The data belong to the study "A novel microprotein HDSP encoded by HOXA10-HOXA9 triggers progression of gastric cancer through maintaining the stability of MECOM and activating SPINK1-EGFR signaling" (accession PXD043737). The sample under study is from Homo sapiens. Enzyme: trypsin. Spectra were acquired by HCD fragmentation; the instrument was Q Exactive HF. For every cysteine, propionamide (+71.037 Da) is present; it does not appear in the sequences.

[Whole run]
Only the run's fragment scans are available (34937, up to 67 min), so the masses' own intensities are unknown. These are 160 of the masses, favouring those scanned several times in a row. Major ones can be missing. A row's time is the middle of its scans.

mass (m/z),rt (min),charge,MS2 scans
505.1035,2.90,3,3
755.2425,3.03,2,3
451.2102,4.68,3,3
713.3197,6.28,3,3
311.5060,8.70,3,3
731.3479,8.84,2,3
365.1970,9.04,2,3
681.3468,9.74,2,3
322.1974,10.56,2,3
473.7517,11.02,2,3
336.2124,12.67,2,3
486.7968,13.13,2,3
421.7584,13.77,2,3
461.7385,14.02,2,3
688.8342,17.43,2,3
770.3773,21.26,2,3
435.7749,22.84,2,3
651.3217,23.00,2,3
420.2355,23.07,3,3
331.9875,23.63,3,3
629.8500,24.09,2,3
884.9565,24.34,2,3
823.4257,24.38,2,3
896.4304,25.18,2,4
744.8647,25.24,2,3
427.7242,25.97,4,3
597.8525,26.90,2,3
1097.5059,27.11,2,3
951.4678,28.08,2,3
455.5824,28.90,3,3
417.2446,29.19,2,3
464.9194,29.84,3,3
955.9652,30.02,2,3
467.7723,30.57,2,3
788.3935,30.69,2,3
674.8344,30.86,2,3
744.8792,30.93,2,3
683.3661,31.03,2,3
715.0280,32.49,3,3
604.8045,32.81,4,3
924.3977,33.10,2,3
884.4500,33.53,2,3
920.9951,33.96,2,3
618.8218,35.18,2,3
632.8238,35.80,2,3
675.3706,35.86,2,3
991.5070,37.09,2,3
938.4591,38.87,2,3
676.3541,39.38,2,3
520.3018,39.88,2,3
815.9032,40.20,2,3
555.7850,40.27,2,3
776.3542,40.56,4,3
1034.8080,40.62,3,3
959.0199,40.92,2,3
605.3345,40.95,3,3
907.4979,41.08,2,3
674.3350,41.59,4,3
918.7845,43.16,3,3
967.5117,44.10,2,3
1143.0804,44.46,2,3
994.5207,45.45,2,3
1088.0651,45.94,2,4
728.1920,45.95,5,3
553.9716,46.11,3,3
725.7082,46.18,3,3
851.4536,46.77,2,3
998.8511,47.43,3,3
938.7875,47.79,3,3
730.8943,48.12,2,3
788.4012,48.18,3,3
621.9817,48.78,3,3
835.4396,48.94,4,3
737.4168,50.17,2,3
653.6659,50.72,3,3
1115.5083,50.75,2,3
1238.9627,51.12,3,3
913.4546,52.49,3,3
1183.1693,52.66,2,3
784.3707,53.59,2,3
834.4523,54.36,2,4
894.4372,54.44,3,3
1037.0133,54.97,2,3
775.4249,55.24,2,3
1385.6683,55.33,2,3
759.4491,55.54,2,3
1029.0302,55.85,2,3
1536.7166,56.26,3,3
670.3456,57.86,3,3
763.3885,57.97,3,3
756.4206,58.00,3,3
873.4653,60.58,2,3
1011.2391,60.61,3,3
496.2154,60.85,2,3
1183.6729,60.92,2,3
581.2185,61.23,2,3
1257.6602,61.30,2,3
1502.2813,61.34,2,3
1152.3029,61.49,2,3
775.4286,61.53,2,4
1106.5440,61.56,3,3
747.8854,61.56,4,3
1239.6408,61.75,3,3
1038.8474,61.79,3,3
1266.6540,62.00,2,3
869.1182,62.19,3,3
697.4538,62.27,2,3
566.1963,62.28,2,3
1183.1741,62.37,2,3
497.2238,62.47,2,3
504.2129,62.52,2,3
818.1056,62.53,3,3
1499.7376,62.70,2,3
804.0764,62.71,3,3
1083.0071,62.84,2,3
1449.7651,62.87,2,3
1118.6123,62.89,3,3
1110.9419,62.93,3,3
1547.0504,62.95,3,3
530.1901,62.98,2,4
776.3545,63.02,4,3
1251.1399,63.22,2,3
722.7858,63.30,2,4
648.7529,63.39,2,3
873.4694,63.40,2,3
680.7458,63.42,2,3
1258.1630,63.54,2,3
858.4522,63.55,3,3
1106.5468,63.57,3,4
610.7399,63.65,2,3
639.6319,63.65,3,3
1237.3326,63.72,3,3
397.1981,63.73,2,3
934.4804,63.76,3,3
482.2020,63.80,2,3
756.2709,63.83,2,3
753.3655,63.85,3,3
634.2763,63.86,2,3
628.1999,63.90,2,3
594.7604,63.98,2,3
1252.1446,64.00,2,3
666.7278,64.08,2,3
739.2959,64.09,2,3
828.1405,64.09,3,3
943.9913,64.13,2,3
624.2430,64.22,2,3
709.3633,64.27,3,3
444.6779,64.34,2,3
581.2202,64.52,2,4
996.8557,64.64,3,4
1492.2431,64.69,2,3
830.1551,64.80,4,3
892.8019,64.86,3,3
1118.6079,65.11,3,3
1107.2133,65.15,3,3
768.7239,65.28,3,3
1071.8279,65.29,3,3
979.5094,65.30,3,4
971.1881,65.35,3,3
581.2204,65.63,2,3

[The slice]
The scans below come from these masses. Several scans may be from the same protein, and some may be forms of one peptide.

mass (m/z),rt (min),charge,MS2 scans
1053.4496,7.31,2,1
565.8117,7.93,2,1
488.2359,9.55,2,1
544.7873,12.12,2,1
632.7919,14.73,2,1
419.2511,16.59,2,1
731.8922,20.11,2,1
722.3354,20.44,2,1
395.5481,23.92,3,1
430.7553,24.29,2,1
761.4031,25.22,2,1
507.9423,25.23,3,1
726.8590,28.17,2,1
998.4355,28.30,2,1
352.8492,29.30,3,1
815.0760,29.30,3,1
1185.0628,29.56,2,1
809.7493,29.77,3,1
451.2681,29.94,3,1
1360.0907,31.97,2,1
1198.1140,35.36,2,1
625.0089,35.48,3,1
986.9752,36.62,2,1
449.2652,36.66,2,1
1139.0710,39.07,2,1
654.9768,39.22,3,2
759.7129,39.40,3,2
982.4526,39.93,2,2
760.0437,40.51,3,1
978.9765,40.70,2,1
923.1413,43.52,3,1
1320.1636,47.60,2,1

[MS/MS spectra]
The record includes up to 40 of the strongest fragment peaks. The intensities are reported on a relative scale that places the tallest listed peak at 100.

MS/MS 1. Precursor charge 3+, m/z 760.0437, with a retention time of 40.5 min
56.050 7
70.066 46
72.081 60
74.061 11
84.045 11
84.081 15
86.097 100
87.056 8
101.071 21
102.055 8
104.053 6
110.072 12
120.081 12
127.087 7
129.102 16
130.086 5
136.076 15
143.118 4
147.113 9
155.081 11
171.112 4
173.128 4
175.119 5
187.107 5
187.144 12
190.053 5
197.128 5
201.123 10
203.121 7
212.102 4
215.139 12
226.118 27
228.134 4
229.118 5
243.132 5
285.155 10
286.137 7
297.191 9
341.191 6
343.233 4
Peptide: no reliable match

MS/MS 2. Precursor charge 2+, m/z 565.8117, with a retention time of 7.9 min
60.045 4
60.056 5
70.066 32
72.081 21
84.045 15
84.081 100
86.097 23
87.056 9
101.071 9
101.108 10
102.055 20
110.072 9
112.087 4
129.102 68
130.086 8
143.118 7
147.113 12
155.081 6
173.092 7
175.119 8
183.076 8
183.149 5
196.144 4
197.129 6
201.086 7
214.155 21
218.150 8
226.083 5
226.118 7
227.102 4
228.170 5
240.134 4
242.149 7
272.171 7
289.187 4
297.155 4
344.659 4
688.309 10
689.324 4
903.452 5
Peptide: KVQ[Deamidated]SGNINAAK
Conf.: 0.30
Could also be: KVQSGNIN[Deamidated]AAK 0.20; KVQSGN[Deamidated]INAAK 0.20; something else 0.30
The site of the modification is ambiguous.
From: T-complex protein 1 subunit gamma (CCT3, P49368), if the peptide is right
Annotation for the first candidate:
60.045 immonium S
72.081 immonium V
84.081 immonium K-NH3
86.097 immonium L/I
87.056 immonium N
101.108 a_1
129.102 y_1-H2O
130.086 y_1-NH3
147.113 y_1
218.150 y_2
228.170 b_2
289.187 y_3
903.452 y_9

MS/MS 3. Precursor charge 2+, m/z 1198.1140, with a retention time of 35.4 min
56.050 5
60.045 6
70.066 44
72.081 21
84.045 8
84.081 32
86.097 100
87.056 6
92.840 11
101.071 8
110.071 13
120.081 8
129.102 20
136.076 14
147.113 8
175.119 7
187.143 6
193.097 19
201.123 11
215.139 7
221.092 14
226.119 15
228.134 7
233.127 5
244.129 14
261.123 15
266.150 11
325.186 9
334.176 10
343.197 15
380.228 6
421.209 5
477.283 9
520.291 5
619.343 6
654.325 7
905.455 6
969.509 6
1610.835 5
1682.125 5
Peptide: DKVLTAEELNAAQTSVAYGCIK
Conf.: 0.60
Could also be: something else 0.40
From: Arginine--tRNA ligase, cytoplasmic (RARS1, P54136), if the peptide is right
Annotation:
60.045 immonium S
72.081 immonium V
84.045 immonium E-H2O
84.081 immonium K-NH3
86.097 immonium L/I
87.056 immonium N
101.071 immonium Q
129.102 y_1-H2O
136.076 immonium Y
147.113 y_1
226.119 b_2-H2O
244.129 b_2
325.186 b_3-H2O
334.176 internal-VAY
343.197 b_3
421.209 internal-SVAY
654.325 y_5

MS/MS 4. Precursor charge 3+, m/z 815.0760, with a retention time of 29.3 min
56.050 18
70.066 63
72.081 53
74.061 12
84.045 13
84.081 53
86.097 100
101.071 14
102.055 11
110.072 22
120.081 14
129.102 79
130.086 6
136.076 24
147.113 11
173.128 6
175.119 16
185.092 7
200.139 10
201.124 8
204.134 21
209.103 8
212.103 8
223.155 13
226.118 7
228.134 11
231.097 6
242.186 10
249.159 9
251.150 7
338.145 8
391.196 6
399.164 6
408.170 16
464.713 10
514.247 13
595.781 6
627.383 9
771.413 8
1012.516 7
Peptide: M[Oxidation]EKGEHSIVYLKPSYAFGSVGK
Conf.: 0.90
From: Peptidyl-prolyl cis-trans isomerase FKBP4 (FKBP4, Q02790)
Annotation:
70.066 immonium P
72.081 immonium V
74.061 y_1^2+
84.045 immonium E-H2O
84.081 immonium K-NH3
86.097 immonium L/I
102.055 immonium E
110.072 immonium H
120.081 immonium F
129.102 y_1-H2O
130.086 y_1-NH3
136.076 immonium Y
147.113 y_1
173.128 internal-SI-CO
185.092 internal-PS
201.124 internal-SI
204.134 y_2
242.186 internal-LK
391.196 internal-FGSV
399.164 b_7-H2O^2+
408.170 b_7^2+
464.713 b_8^2+
514.247 b_9^2+
595.781 b_10^2+
1012.516 y_10

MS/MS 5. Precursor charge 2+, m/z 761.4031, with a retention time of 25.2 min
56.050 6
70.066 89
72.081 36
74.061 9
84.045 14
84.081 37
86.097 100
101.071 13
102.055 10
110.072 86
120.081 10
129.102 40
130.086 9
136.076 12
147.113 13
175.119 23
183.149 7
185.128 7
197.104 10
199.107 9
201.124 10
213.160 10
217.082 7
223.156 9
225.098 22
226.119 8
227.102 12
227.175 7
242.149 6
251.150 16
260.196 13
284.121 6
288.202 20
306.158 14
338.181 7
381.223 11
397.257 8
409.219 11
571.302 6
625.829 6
Peptide: LASHLNLAMCHLK
Conf.: 0.99
From: Peptidyl-prolyl cis-trans isomerase FKBP4 (FKBP4, Q02790)
Annotation:
84.081 immonium K-NH3
86.097 immonium L/I
110.072 immonium H
129.102 y_1-H2O
130.086 y_1-NH3
147.113 y_1
185.128 b_2
260.196 y_2
338.181 internal-SHL
381.223 a_4
397.257 y_3
409.219 b_4
571.302 y_4
625.829 y_10^2+

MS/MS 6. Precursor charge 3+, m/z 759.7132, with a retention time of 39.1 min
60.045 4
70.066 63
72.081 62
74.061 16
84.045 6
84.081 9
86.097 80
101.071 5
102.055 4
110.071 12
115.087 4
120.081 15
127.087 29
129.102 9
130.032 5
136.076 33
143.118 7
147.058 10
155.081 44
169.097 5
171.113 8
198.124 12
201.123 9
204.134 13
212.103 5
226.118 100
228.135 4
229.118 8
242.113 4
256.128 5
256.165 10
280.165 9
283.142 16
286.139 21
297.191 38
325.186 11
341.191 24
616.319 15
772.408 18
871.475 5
Peptide: GPAVGIDLGTTYSCVGVFQHGK
Conf.: 0.90
From: Heat shock cognate 71 kDa protein (HSPA8, P11142)
Annotation:
60.045 immonium S
70.066 immonium P
72.081 immonium V
74.061 y_1^2+
84.045 immonium Q-NH3
84.081 immonium K-NH3
86.097 immonium L/I
101.071 immonium Q
110.071 immonium H
120.081 immonium F
127.087 a_2
129.102 y_1-H2O
136.076 immonium Y
143.118 internal-AV-CO
155.081 b_2
169.097 internal-PA
171.113 internal-AV
198.124 a_3
201.123 internal-ID-CO
204.134 y_2
226.118 b_3
228.135 internal-AVG
229.118 internal-ID
256.165 internal-VGV
286.139 internal-GID
297.191 a_4
325.186 b_4
341.191 y_3
616.319 y_5
772.408 y_7
871.475 y_8

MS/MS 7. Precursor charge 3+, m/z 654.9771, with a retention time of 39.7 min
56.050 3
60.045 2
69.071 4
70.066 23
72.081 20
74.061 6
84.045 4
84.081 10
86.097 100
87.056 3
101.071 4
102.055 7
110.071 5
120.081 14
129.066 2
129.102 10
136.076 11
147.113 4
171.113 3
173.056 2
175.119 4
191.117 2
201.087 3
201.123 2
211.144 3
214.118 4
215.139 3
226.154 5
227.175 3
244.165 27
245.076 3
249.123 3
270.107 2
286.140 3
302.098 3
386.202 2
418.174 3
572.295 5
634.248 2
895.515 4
Peptide: IGDEYFTFITDCKDPK
Conf.: 0.90
From: T-complex protein 1 subunit gamma (CCT3, P49368)
Annotation:
70.066 immonium P
74.061 y_1^2+
84.045 immonium E-H2O
84.081 immonium K-NH3
86.097 immonium L/I
102.055 immonium E
120.081 immonium F
129.102 y_1-H2O
136.076 immonium Y
147.113 y_1
171.113 b_2
173.056 internal-GD
215.139 internal-IT
226.154 y_2-H2O
244.165 y_2
245.076 internal-DE
249.123 internal-FT
286.140 b_3
302.098 internal-GDE
418.174 internal-DCK

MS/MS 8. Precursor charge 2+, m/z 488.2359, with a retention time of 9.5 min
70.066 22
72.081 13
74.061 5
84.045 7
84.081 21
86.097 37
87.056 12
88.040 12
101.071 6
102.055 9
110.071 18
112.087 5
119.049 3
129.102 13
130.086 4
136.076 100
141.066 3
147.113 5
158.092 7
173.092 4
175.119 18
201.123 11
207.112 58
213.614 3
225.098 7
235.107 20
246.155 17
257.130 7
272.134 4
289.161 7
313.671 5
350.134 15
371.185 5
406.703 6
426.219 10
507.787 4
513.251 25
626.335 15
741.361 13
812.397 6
Peptide: YADLSHNR
Conf.: 0.99
From: Arginine--tRNA ligase, cytoplasmic (RARS1, P54136)
Annotation:
86.097 immonium L/I
87.056 immonium N
88.040 immonium D
110.071 immonium H
112.087 immonium R-NH3
136.076 immonium Y
158.092 y_1-NH3
175.119 y_1
201.123 internal-LS
207.112 a_2
225.098 internal-SH
235.107 b_2
257.130 y_4^2+
272.134 y_2-NH3
289.161 y_2
313.671 y_5^2+
350.134 b_3
371.185 y_6^2+
406.703 y_7^2+
426.219 y_3
513.251 y_4
626.335 y_5
741.361 y_6
812.397 y_7

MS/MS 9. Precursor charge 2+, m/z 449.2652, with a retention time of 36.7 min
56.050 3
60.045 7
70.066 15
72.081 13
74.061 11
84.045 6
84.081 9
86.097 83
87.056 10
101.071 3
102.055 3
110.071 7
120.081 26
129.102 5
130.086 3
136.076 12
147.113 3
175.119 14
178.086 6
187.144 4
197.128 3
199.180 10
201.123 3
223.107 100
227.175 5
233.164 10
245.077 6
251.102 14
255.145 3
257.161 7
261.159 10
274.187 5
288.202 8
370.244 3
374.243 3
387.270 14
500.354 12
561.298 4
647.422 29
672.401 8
Peptide: SYFLIVR
Conf.: 0.99
From: Dynamin-1-like protein (DNM1L, O00429)
Annotation:
60.045 a_1
72.081 immonium V
86.097 immonium L/I
120.081 immonium F
136.076 immonium Y
175.119 y_1
199.180 internal-LI-CO
223.107 a_2
227.175 internal-LI
233.164 internal-FL-CO
251.102 b_2
257.161 y_2-NH3
261.159 internal-FL
274.187 y_2
370.244 y_3-NH3
374.243 internal-FLI
387.270 y_3
500.354 y_4
647.422 y_5

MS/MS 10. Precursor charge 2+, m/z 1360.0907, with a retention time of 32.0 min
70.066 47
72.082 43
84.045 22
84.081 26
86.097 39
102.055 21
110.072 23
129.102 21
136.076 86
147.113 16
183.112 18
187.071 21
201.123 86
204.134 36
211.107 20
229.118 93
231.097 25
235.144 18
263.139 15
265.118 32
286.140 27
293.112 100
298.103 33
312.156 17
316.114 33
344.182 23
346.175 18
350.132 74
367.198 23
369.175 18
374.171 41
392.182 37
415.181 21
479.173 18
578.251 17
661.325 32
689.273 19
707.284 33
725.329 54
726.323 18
Peptide: EVYEGEVTELTPCETENPM[Oxidation]GGYGK
Conf.: 0.90
From: RuvB-like 1 (RUVBL1, Q9Y265)
Annotation:
70.066 immonium P
72.082 immonium V
84.045 immonium E-H2O
84.081 immonium K-NH3
86.097 immonium L/I
102.055 a_1
129.102 y_1-H2O
136.076 immonium Y
147.113 y_1
187.071 internal-EG
201.123 a_2
204.134 y_2
211.107 b_2-H2O
229.118 b_2
231.097 internal-TE
235.144 internal-VY-CO
263.139 internal-VY
265.118 internal-YE-CO
286.140 internal-GEV
293.112 internal-YE
298.103 internal-EGE-H2O
316.114 internal-EGE
344.182 internal-TEL
350.132 internal-YEG
367.198 y_3
374.171 b_3-H2O
392.182 b_3
415.181 internal-EGEV
578.251 b_5
689.273 b_6-H2O
707.284 b_6
725.329 y_7

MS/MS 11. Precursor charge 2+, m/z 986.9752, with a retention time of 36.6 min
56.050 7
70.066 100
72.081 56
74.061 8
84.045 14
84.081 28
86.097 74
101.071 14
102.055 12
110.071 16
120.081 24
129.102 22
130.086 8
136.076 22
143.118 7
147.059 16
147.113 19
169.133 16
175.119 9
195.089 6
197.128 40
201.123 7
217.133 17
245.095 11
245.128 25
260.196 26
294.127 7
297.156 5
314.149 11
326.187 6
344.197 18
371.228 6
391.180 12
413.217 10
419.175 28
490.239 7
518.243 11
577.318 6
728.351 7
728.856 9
Peptide: VPFCPM[Oxidation]VGSEVYSTEIK
Conf.: 0.90
From: RuvB-like 1 (RUVBL1, Q9Y265)
Annotation:
70.066 immonium P
72.081 immonium V
74.061 immonium T
84.045 immonium E-H2O
84.081 immonium K-NH3
86.097 immonium L/I
102.055 immonium E
120.081 immonium F
129.102 y_1-H2O
130.086 y_1-NH3
136.076 immonium Y
147.113 y_1
169.133 a_2
197.128 b_2
217.133 internal-PF-CO
245.095 internal-PM[Oxidation]
245.128 internal-PF
260.196 y_2
326.187 b_3-H2O
344.197 b_3
371.228 y_3-H2O
419.175 internal-PFC
518.243 b_4
577.318 y_5
728.351 y_13^2+
728.856 y_13^2+ 13C

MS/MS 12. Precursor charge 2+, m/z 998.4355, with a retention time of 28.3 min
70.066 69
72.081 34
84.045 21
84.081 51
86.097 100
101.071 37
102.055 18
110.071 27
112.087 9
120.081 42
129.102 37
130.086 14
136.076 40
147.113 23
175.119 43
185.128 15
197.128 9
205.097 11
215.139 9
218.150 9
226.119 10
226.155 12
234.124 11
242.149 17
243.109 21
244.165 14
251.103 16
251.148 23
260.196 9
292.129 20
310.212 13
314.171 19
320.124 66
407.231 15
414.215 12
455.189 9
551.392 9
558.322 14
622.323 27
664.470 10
Peptide: FGDYQCNSAM[Oxidation]GISQM[Oxidation]LK
Conf.: 0.90
From: Arginine--tRNA ligase, cytoplasmic (RARS1, P54136)
Annotation:
84.045 immonium Q-NH3
84.081 immonium K-NH3
86.097 immonium L/I
101.071 immonium Q
120.081 immonium F
129.102 y_1-H2O
130.086 y_1-NH3
136.076 immonium Y
147.113 y_1
205.097 b_2
260.196 y_2
292.129 a_3
320.124 b_3
407.231 y_3
558.322 y_5-CH4SO
622.323 y_5

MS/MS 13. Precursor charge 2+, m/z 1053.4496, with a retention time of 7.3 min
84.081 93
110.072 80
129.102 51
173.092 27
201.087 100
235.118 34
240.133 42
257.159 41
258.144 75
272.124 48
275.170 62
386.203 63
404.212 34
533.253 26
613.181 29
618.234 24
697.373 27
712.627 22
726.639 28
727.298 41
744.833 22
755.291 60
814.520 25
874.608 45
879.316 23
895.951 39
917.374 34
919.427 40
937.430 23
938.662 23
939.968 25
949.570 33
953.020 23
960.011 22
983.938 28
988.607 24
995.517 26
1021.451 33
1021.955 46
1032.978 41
Peptide: AEASSGDHPTDTEM[Oxidation]KEEQK
Conf.: 0.90
From: Peptidyl-prolyl cis-trans isomerase FKBP4 (FKBP4, Q02790)
Annotation:
84.081 immonium K-NH3
110.072 immonium H
129.102 y_1-H2O
173.092 a_2
201.087 b_2
235.118 internal-HP
257.159 y_2-H2O
258.144 y_2-NH3
272.124 b_3
275.170 y_2
386.203 y_3-H2O
404.212 y_3
533.253 y_4
618.234 b_7
727.298 a_8
744.833 y_12^2+
755.291 b_8
919.427 y_7-H2O
937.430 y_7
1021.451 y_8-NH3

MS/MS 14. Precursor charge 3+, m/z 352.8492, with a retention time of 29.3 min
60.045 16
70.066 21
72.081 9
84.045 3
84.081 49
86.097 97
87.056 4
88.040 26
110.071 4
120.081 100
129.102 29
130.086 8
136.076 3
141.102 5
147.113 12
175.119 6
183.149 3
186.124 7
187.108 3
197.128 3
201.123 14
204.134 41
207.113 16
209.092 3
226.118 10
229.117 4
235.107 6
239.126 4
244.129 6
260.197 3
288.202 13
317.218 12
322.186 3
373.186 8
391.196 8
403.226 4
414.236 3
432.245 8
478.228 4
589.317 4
Peptide: DKFSFDLGK
Conf.: 0.99
From: Peptidyl-prolyl cis-trans isomerase FKBP4 (FKBP4, Q02790)
Annotation:
60.045 immonium S
84.081 immonium K-NH3
86.097 immonium L/I
88.040 a_1
120.081 immonium F
129.102 y_1-H2O
130.086 y_1-NH3
147.113 y_1
186.124 y_2-H2O
187.108 y_2-NH3
201.123 internal-DL-CO
204.134 y_2
207.113 internal-FS-CO
226.118 b_2-H2O
229.117 internal-DL
235.107 internal-FS
244.129 b_2
317.218 y_3
373.186 b_3-H2O
391.196 b_3
414.236 y_4-H2O
432.245 y_4
478.228 b_4

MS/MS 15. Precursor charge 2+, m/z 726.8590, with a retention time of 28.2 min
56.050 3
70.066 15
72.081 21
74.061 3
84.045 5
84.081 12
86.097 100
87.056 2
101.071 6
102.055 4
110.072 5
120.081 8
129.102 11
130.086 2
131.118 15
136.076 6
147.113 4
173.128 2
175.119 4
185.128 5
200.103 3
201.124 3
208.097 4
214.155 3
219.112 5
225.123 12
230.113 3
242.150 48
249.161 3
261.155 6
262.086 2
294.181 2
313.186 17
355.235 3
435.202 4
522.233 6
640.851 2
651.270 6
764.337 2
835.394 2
Peptide: LQAFSAAIESCNK
Conf.: 0.99
From: Peptidyl-prolyl cis-trans isomerase FKBP4 (FKBP4, Q02790)
Annotation:
84.045 immonium E-H2O
84.081 immonium K-NH3
86.097 immonium L/I
87.056 immonium N
101.071 immonium Q
102.055 immonium E
120.081 immonium F
129.102 y_1-H2O
130.086 y_1-NH3
147.113 y_1
185.128 internal-AI
200.103 internal-QA
214.155 a_2
219.112 internal-AF
225.123 b_2-NH3
230.113 internal-SAA
242.150 b_2
261.155 y_2
262.086 internal-SC
313.186 b_3
435.202 y_3
522.233 y_4
651.270 y_5
835.394 y_7

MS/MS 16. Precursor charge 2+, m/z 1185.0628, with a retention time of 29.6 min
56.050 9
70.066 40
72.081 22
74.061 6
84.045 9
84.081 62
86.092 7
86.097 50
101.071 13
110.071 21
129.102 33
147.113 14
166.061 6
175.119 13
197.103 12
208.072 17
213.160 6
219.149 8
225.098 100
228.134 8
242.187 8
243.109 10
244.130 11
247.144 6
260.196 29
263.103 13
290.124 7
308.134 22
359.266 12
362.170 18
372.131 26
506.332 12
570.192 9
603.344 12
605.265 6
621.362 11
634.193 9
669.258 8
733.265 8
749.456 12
Peptide: SHM[Oxidation]M[Oxidation]DVQGSTQDSAIKDFVLK
Conf.: 0.99
From: Protein disulfide-isomerase A4 (PDIA4, P13667)
Annotation:
72.081 immonium V
74.061 immonium T
84.045 immonium Q-NH3
84.081 immonium K-NH3
86.097 immonium L/I
101.071 immonium Q
110.071 immonium H
129.102 y_1-H2O
147.113 y_1
197.103 a_2
213.160 internal-VL
219.149 internal-FV-CO
225.098 b_2
228.134 internal-VQ
242.187 y_2-H2O
244.130 internal-KD
247.144 internal-FV
260.196 y_2
263.103 internal-DF
308.134 b_3-CH4SO
359.266 y_3
362.170 internal-DFV
372.131 b_3
506.332 y_4
603.344 y_5-H2O
621.362 y_5
634.193 b_5
733.265 b_6
749.456 y_6

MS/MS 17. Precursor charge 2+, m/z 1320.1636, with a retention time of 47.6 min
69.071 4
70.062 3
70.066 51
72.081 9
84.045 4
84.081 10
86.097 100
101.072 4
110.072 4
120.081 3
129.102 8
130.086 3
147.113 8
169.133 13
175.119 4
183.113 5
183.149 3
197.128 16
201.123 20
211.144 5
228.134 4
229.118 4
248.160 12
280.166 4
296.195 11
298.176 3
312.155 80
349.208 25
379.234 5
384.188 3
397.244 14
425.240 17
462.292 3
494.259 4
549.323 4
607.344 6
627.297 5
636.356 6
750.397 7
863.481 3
Peptide: ISIPVDISDSDM[Oxidation]M[Oxidation]LNIINSSITTK
Conf.: 0.90
From: T-complex protein 1 subunit gamma (CCT3, P49368)
Annotation:
70.066 immonium P
72.081 immonium V
84.081 immonium K-NH3
86.097 immonium L/I
129.102 y_1-H2O
130.086 y_1-NH3
147.113 y_1
169.133 internal-PV-CO
183.113 b_2-H2O
183.149 internal-IP-CO
197.128 internal-PV
201.123 b_2
211.144 internal-IP
228.134 internal-LN
229.118 internal-DI
248.160 y_2
280.166 internal-SIP-H2O
296.195 b_3-H2O
298.176 internal-SIP
312.155 internal-PVD
349.208 y_3
397.244 internal-SIPV
425.240 internal-IPVD
462.292 y_4
549.323 y_5
607.344 b_6-H2O
627.297 internal-PVDISD
636.356 y_6
750.397 y_7
863.481 y_8

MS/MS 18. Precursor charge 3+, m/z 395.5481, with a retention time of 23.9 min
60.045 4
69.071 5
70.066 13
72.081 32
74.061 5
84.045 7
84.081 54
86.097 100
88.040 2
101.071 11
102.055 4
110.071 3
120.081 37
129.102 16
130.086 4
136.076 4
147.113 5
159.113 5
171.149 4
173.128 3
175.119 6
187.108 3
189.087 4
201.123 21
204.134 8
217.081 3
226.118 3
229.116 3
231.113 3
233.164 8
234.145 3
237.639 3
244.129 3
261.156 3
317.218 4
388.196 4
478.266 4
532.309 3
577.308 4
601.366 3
Compared with scan 14, the neutral mass is about 128.10 Da heavier. Shared peaks include that scan's y_1, y_2 and y_3.
Peptide: KDKFSFDLGK
Conf.: 0.90
From: Peptidyl-prolyl cis-trans isomerase FKBP4 (FKBP4, Q02790)
Annotation:
60.045 immonium S
74.061 y_1^2+
84.081 immonium K-NH3
86.097 immonium L/I
88.040 immonium D
120.081 immonium F
129.102 y_1-H2O
130.086 y_1-NH3
147.113 y_1
159.113 y_3^2+
187.108 y_2-NH3
201.123 internal-DL-CO
204.134 y_2
226.118 b_2-H2O
229.116 internal-DL
244.129 b_2
317.218 y_3

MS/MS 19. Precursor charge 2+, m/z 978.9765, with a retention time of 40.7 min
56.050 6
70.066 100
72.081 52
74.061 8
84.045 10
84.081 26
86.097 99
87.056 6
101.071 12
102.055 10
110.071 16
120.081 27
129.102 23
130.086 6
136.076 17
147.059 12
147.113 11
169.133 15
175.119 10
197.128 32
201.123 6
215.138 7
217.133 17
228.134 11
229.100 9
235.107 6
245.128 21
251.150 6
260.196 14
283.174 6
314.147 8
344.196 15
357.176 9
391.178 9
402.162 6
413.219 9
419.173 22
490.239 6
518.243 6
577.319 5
Compared with scan 11, this peptide measures about 16.00 Da lighter. Shared peaks include scan 11's b_2, b_3, b_4, y_1, y_2 and y_5.
Peptide: VPFCPMVGSEVYSTEIK
Conf.: 0.90
From: RuvB-like 1 (RUVBL1, Q9Y265)
Annotation:
70.066 immonium P
72.081 immonium V
74.061 immonium T
84.045 immonium E-H2O
84.081 immonium K-NH3
86.097 immonium L/I
102.055 immonium E
120.081 immonium F
129.102 y_1-H2O
130.086 y_1-NH3
136.076 immonium Y
147.113 y_1
169.133 a_2
197.128 b_2
217.133 internal-PF-CO
229.100 internal-PM
245.128 internal-PF
260.196 y_2
344.196 b_3
419.173 internal-PFC
518.243 b_4
577.319 y_5

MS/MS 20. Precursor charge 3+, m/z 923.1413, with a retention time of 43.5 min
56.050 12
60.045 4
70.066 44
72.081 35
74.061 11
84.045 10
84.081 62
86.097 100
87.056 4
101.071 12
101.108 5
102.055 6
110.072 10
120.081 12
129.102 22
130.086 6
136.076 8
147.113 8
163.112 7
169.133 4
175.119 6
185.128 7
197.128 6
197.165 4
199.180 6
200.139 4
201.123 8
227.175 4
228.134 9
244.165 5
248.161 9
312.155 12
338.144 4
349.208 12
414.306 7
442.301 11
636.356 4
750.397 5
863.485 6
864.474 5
Relative to scan 17, the neutral mass is about 128.09 Da heavier. Shared peaks include scan 17's y_1, y_2, y_3, y_6, y_7 and y_8.
Peptide: KISIPVDISDSDM[Oxidation]M[Oxidation]LNIINSSITTK
Conf.: 0.90
From: T-complex protein 1 subunit gamma (CCT3, P49368)
Annotation:
60.045 immonium S
70.066 immonium P
72.081 immonium V
74.061 y_1^2+
84.081 immonium K-NH3
86.097 immonium L/I
87.056 immonium N
101.108 a_1
129.102 y_1-H2O
130.086 y_1-NH3
147.113 y_1
169.133 internal-PV-CO
197.128 internal-PV
199.180 internal-II-CO
200.139 internal-LN-CO
201.123 internal-IS
227.175 internal-II
228.134 internal-LN
248.161 y_2
312.155 internal-PVD
349.208 y_3
414.306 a_4
442.301 b_4
636.356 y_6
750.397 y_7
863.485 y_8

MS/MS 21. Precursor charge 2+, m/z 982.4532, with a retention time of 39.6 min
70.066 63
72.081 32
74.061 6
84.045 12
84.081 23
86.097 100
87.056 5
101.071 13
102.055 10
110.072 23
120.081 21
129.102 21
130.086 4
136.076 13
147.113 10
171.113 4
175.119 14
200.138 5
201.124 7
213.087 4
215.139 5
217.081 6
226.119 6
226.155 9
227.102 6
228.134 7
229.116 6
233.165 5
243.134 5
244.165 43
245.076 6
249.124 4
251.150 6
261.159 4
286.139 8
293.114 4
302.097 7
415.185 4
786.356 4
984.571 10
Peptide: IGDEYFTFITDCKDPK selected as M+1
Conf.: 0.70
Could also be: something else 0.30
From: T-complex protein 1 subunit gamma (CCT3, P49368), if the peptide is right
Annotation:
70.066 immonium P
74.061 immonium T
84.045 immonium E-H2O
84.081 immonium K-NH3
86.097 immonium L/I
102.055 immonium E
120.081 immonium F
129.102 y_1-H2O
130.086 y_1-NH3
136.076 immonium Y
147.113 y_1
171.113 b_2
213.087 internal-DP
215.139 internal-IT
217.081 internal-TD
226.155 y_2-H2O
233.165 internal-FI-CO
244.165 y_2
245.076 internal-DE
249.124 internal-FT
261.159 internal-FI
286.139 b_3
293.114 internal-EY
302.097 internal-GDE
415.185 b_4

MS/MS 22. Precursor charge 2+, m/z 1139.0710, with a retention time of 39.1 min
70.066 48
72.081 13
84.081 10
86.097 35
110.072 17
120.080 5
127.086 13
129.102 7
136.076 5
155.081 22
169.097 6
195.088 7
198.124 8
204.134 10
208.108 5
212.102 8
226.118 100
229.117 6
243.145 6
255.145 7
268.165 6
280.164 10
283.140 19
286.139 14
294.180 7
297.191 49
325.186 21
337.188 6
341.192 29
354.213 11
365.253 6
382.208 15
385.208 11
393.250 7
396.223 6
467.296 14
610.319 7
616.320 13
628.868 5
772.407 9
Same neutral mass as scan 6, at another charge and at about the same time. Recurring here: scan 6's b_2, b_3, b_4, y_2, y_3, y_5 and y_7.
Peptide: GPAVGIDLGTTYSCVGVFQHGK
Conf.: 0.90
From: Heat shock cognate 71 kDa protein (HSPA8, P11142)
Annotation:
70.066 immonium P
72.081 immonium V
84.081 immonium K-NH3
86.097 immonium L/I
110.072 immonium H
120.080 immonium F
127.086 a_2
129.102 y_1-H2O
136.076 immonium Y
155.081 b_2
169.097 internal-PA
195.088 internal-HG
198.124 a_3
204.134 y_2
208.108 b_3-H2O
226.118 b_3
229.117 internal-ID
268.165 internal-PAV
286.139 internal-GID
297.191 a_4
325.186 b_4
341.192 y_3
354.213 a_5
382.208 b_5
385.208 internal-VGID
610.319 b_7
616.320 y_5
772.407 y_7

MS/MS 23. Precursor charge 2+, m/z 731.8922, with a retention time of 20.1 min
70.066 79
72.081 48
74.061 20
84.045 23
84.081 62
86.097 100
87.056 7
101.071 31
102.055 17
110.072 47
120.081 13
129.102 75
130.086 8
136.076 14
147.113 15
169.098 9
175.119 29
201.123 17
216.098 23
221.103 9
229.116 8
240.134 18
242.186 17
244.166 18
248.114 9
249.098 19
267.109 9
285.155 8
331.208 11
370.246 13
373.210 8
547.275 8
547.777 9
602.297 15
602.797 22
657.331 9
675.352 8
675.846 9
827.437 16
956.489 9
Peptide: IKQHEGLATFYR
Conf.: 0.99
From: 2',5'-phosphodiesterase 12 (PDE12, Q6L8Q7)
Annotation:
74.061 immonium T
84.045 immonium E-H2O
84.081 immonium K-NH3
86.097 immonium L/I
101.071 immonium Q
102.055 immonium E
110.072 immonium H
120.081 immonium F
136.076 immonium Y
175.119 y_1
242.186 b_2
370.246 b_3
547.275 y_9^2+
547.777 y_9^2+ 13C
602.297 y_10-H2O^2+
602.797 y_10-NH3^2+
657.331 y_5
675.352 y_11^2+
827.437 y_7
956.489 y_8

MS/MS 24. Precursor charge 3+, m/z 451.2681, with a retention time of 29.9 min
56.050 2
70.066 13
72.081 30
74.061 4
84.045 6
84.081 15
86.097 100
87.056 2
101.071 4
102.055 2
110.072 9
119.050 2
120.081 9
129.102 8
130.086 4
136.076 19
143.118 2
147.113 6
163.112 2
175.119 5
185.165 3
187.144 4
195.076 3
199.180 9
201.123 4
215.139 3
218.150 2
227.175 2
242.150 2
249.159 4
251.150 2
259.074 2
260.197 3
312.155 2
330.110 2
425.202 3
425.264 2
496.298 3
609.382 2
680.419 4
Peptide: LIQM[Oxidation]AVALAHIR
Conf.: 0.99
From: 2',5'-phosphodiesterase 12 (PDE12, Q6L8Q7)
Annotation:
72.081 immonium V
84.045 immonium Q-NH3
86.097 immonium L/I
101.071 immonium Q
110.072 immonium H
175.119 y_1
199.180 a_2
227.175 b_2
242.150 internal-IQ
251.150 internal-HI
425.264 y_3
496.298 y_4
609.382 y_5
680.419 y_6

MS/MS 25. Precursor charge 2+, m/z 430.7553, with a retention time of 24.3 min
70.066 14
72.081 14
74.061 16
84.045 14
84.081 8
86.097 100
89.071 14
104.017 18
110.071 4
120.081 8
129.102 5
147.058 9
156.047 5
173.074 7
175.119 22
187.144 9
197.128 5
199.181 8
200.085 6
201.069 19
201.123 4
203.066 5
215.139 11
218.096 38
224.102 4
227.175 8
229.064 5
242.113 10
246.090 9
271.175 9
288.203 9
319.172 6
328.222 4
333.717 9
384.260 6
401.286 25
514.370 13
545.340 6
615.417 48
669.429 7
Peptide: ACTILLR
Conf.: 0.99
From: T-complex protein 1 subunit gamma (CCT3, P49368)
Annotation:
74.061 immonium T
86.097 immonium L/I
175.119 y_1
187.144 internal-TI-CO
197.128 internal-TI-H2O
199.181 internal-IL-CO
215.139 internal-TI
218.096 a_2
227.175 internal-IL
246.090 b_2
271.175 y_2-NH3
288.203 y_2
328.222 internal-TIL
384.260 y_3-NH3
401.286 y_3
514.370 y_4
615.417 y_5

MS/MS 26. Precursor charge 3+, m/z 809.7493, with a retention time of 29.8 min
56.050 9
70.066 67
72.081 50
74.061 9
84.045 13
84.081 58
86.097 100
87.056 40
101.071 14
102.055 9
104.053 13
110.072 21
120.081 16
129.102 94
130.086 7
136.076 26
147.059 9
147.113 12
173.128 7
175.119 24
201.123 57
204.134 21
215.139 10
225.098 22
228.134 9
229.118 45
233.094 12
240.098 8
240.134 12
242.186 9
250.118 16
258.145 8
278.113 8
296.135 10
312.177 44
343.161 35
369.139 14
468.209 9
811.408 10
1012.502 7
Against scan 4, this peptide measures about 15.98 Da lighter. Recurring here: that scan's y_1, y_1^2+, y_2 and y_10.
Peptide: MEKGEHSIVYLKPSYAFGSVGK
Conf.: 0.60
Could also be: something else 0.40
From: Peptidyl-prolyl cis-trans isomerase FKBP4 (FKBP4, Q02790), if the peptide is right
Annotation:
70.066 immonium P
72.081 immonium V
74.061 y_1^2+
84.045 immonium E-H2O
84.081 immonium K-NH3
86.097 immonium L/I
102.055 immonium E
104.053 immonium M
110.072 immonium H
120.081 immonium F
129.102 y_1-H2O
130.086 y_1-NH3
136.076 immonium Y
147.113 y_1
204.134 y_2
233.094 a_2
811.408 y_8-NH3
1012.502 y_10

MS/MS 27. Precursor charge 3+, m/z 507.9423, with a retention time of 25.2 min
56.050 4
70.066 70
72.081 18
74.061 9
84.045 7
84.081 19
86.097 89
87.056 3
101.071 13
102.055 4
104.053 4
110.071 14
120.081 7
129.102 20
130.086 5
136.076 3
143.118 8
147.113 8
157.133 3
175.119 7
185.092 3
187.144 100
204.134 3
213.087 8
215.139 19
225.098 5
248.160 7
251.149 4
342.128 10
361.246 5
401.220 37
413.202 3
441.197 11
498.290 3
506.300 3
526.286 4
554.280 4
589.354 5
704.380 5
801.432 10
Peptide: LASHLNLAMCHLK
Conf.: 0.60
Could also be: something else 0.40
From: Peptidyl-prolyl cis-trans isomerase FKBP4 (FKBP4, Q02790), if the peptide is right
Annotation:
74.061 y_1^2+
84.081 immonium K-NH3
86.097 immonium L/I
87.056 immonium N
104.053 immonium M
110.071 immonium H
129.102 y_1-H2O
130.086 y_1-NH3
147.113 y_1
157.133 a_2
554.280 y_4-NH3

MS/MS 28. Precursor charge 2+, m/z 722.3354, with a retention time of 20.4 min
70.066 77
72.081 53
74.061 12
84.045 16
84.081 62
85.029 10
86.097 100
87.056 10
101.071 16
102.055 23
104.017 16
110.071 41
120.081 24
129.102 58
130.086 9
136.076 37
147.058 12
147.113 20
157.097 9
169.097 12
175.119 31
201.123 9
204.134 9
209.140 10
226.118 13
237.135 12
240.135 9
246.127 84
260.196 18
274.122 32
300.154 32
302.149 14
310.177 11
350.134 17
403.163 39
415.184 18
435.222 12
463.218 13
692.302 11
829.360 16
Peptide: CVELVHEEMQR
Conf.: 0.99
From: Dynamin-1-like protein (DNM1L, O00429)
Annotation:
72.081 immonium V
84.045 immonium E-H2O
86.097 immonium L/I
101.071 immonium Q
102.055 immonium E
110.071 immonium H
147.058 a_1
175.119 y_1
209.140 internal-VH-CO
237.135 internal-VH
246.127 a_2
274.122 b_2
403.163 b_3
415.184 y_6^2+
692.302 y_5
829.360 y_6

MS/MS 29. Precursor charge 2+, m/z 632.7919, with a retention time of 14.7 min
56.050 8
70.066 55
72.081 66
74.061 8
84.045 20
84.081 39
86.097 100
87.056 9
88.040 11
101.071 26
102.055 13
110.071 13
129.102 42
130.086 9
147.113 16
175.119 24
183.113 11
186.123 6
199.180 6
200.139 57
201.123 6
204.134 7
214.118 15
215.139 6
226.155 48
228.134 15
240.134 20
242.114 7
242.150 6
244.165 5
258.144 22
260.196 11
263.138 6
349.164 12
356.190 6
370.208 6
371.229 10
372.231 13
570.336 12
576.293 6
Peptide: NLQDAM[Oxidation]QVCR
Conf.: 0.98
From: T-complex protein 1 subunit gamma (CCT3, P49368)
Annotation:
72.081 immonium V
84.045 immonium Q-NH3
86.097 immonium L/I
87.056 a_1
88.040 immonium D
101.071 immonium Q
175.119 y_1
200.139 a_2
228.134 b_2
349.164 y_2
356.190 b_3
576.293 y_4

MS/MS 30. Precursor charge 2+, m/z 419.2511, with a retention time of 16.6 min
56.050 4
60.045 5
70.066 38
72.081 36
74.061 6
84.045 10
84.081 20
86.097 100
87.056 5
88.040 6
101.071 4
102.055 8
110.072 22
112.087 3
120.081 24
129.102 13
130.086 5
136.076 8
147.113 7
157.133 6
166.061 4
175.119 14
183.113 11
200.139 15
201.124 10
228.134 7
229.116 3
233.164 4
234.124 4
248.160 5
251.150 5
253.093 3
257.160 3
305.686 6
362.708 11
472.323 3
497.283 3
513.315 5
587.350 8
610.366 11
Peptide: IHDLALR
Conf.: 0.60
Could also be: something else 0.40
From: Putative RNA-binding protein Luc7-like 1 (LUC7L, Q9NQ29), if the peptide is right
Annotation:
86.097 immonium L/I
88.040 immonium D
110.072 immonium H
112.087 immonium R-NH3
175.119 y_1
251.150 b_2
362.708 y_6^2+
472.323 y_4
587.350 y_5

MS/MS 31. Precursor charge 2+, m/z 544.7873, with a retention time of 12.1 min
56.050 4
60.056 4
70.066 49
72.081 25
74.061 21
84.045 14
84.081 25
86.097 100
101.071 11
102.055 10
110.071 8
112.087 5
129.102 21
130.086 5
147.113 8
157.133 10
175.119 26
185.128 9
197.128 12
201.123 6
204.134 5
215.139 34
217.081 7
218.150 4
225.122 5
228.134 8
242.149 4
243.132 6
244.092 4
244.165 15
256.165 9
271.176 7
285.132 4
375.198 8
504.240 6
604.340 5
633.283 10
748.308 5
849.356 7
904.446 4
Peptide: IAGDQSTLQR
Conf.: 0.90
From: Acid sphingomyelinase-like phosphodiesterase 3b (SMPDL3B, Q92485)
Annotation:
74.061 immonium T
84.045 immonium Q-NH3
86.097 immonium L/I
101.071 immonium Q
112.087 immonium R-NH3
157.133 a_2
175.119 y_1
185.128 b_2
242.149 b_3
244.092 internal-AGD
604.340 y_5
904.446 y_8

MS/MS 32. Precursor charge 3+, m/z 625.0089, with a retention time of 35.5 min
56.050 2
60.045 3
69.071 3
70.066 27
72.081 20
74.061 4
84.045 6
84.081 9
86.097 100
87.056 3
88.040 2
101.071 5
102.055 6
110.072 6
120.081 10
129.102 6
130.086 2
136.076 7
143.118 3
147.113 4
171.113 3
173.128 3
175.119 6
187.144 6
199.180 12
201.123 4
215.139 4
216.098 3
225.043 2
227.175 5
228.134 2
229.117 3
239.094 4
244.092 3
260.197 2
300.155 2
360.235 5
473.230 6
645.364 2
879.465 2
Peptide: unidentified

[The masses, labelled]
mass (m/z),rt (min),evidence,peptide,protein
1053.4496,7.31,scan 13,AEASSGDHPTDTEM[Oxidation]KEEQK,FKBP4
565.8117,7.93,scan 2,KVQ[Deamidated]SGNINAAK (only a guess),"CCT3, if the peptide is right"
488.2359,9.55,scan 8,YADLSHNR,RARS1
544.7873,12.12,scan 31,IAGDQSTLQR,SMPDL3B
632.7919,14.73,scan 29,NLQDAM[Oxidation]QVCR,CCT3
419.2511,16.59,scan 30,IHDLALR (uncertain),"LUC7L, if the peptide is right"
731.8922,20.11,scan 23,IKQHEGLATFYR,PDE12
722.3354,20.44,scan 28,CVELVHEEMQR,DNM1L
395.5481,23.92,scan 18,KDKFSFDLGK,FKBP4
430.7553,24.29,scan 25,ACTILLR,CCT3
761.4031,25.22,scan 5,LASHLNLAMCHLK,FKBP4
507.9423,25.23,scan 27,LASHLNLAMCHLK (uncertain),"FKBP4, if the peptide is right"
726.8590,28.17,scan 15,LQAFSAAIESCNK,FKBP4
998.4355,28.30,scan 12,FGDYQCNSAM[Oxidation]GISQM[Oxidation]LK,RARS1
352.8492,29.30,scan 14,DKFSFDLGK,FKBP4
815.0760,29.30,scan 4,M[Oxidation]EKGEHSIVYLKPSYAFGSVGK,FKBP4
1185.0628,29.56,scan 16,SHM[Oxidation]M[Oxidation]DVQGSTQDSAIKDFVLK,PDIA4
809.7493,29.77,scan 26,MEKGEHSIVYLKPSYAFGSVGK (uncertain),"FKBP4, if the peptide is right"
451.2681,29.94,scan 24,LIQM[Oxidation]AVALAHIR,PDE12
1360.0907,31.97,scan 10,EVYEGEVTELTPCETENPM[Oxidation]GGYGK,RUVBL1
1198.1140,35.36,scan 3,DKVLTAEELNAAQTSVAYGCIK (uncertain),"RARS1, if the peptide is right"
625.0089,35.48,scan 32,no label,-
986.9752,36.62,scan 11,VPFCPM[Oxidation]VGSEVYSTEIK,RUVBL1
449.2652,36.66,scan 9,SYFLIVR,DNM1L
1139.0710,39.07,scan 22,GPAVGIDLGTTYSCVGVFQHGK,HSPA8
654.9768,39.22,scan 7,IGDEYFTFITDCKDPK,CCT3
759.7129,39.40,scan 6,GPAVGIDLGTTYSCVGVFQHGK,HSPA8
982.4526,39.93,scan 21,IGDEYFTFITDCKDPK selected as M+1 (uncertain),"CCT3, if the peptide is right"
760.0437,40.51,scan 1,no label,-
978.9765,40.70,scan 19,VPFCPMVGSEVYSTEIK,RUVBL1
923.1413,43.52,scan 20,KISIPVDISDSDM[Oxidation]M[Oxidation]LNIINSSITTK,CCT3
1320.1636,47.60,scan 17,ISIPVDISDSDM[Oxidation]M[Oxidation]LNIINSSITTK,CCT3

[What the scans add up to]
- Scans 4, 5, 13, 14, 15 and 18: 6 peptides of Peptidyl-prolyl cis-trans isomerase FKBP4 (FKBP4, Q02790). These scans cover residues 74-83, 211-232, 319-344 and 427-445 of its 459 residues. Scans 26 and 27 may belong here too.
- Scans 7, 17, 20, 25 and 29: 5 peptides of T-complex protein 1 subunit gamma (CCT3, P49368). These scans cover residues 139-163, 355-377 and 390-399 of its 545 residues. Scans 2 and 21 may belong here too.
- Scans 8 and 12: 2 peptides of Arginine--tRNA ligase, cytoplasmic (RARS1, P54136). These scans cover residues 110-126 and 505-512 of its 660 residues. Scan 3 may belong here too.
- Scans 9 and 28: 2 peptides of Dynamin-1-like protein (DNM1L, O00429). These scans cover residues 431-441 and 653-659 of its 736 residues.
- Scans 10, 11 and 19: 2 peptides of RuvB-like 1 (RUVBL1, Q9Y265). These scans cover residues 91-107 and 129-152 of its 456 residues.
- Scans 23 and 24: 2 peptides of 2',5'-phosphodiesterase 12 (PDE12, Q6L8Q7). These scans cover residues 376-387 and 468-479 of its 609 residues.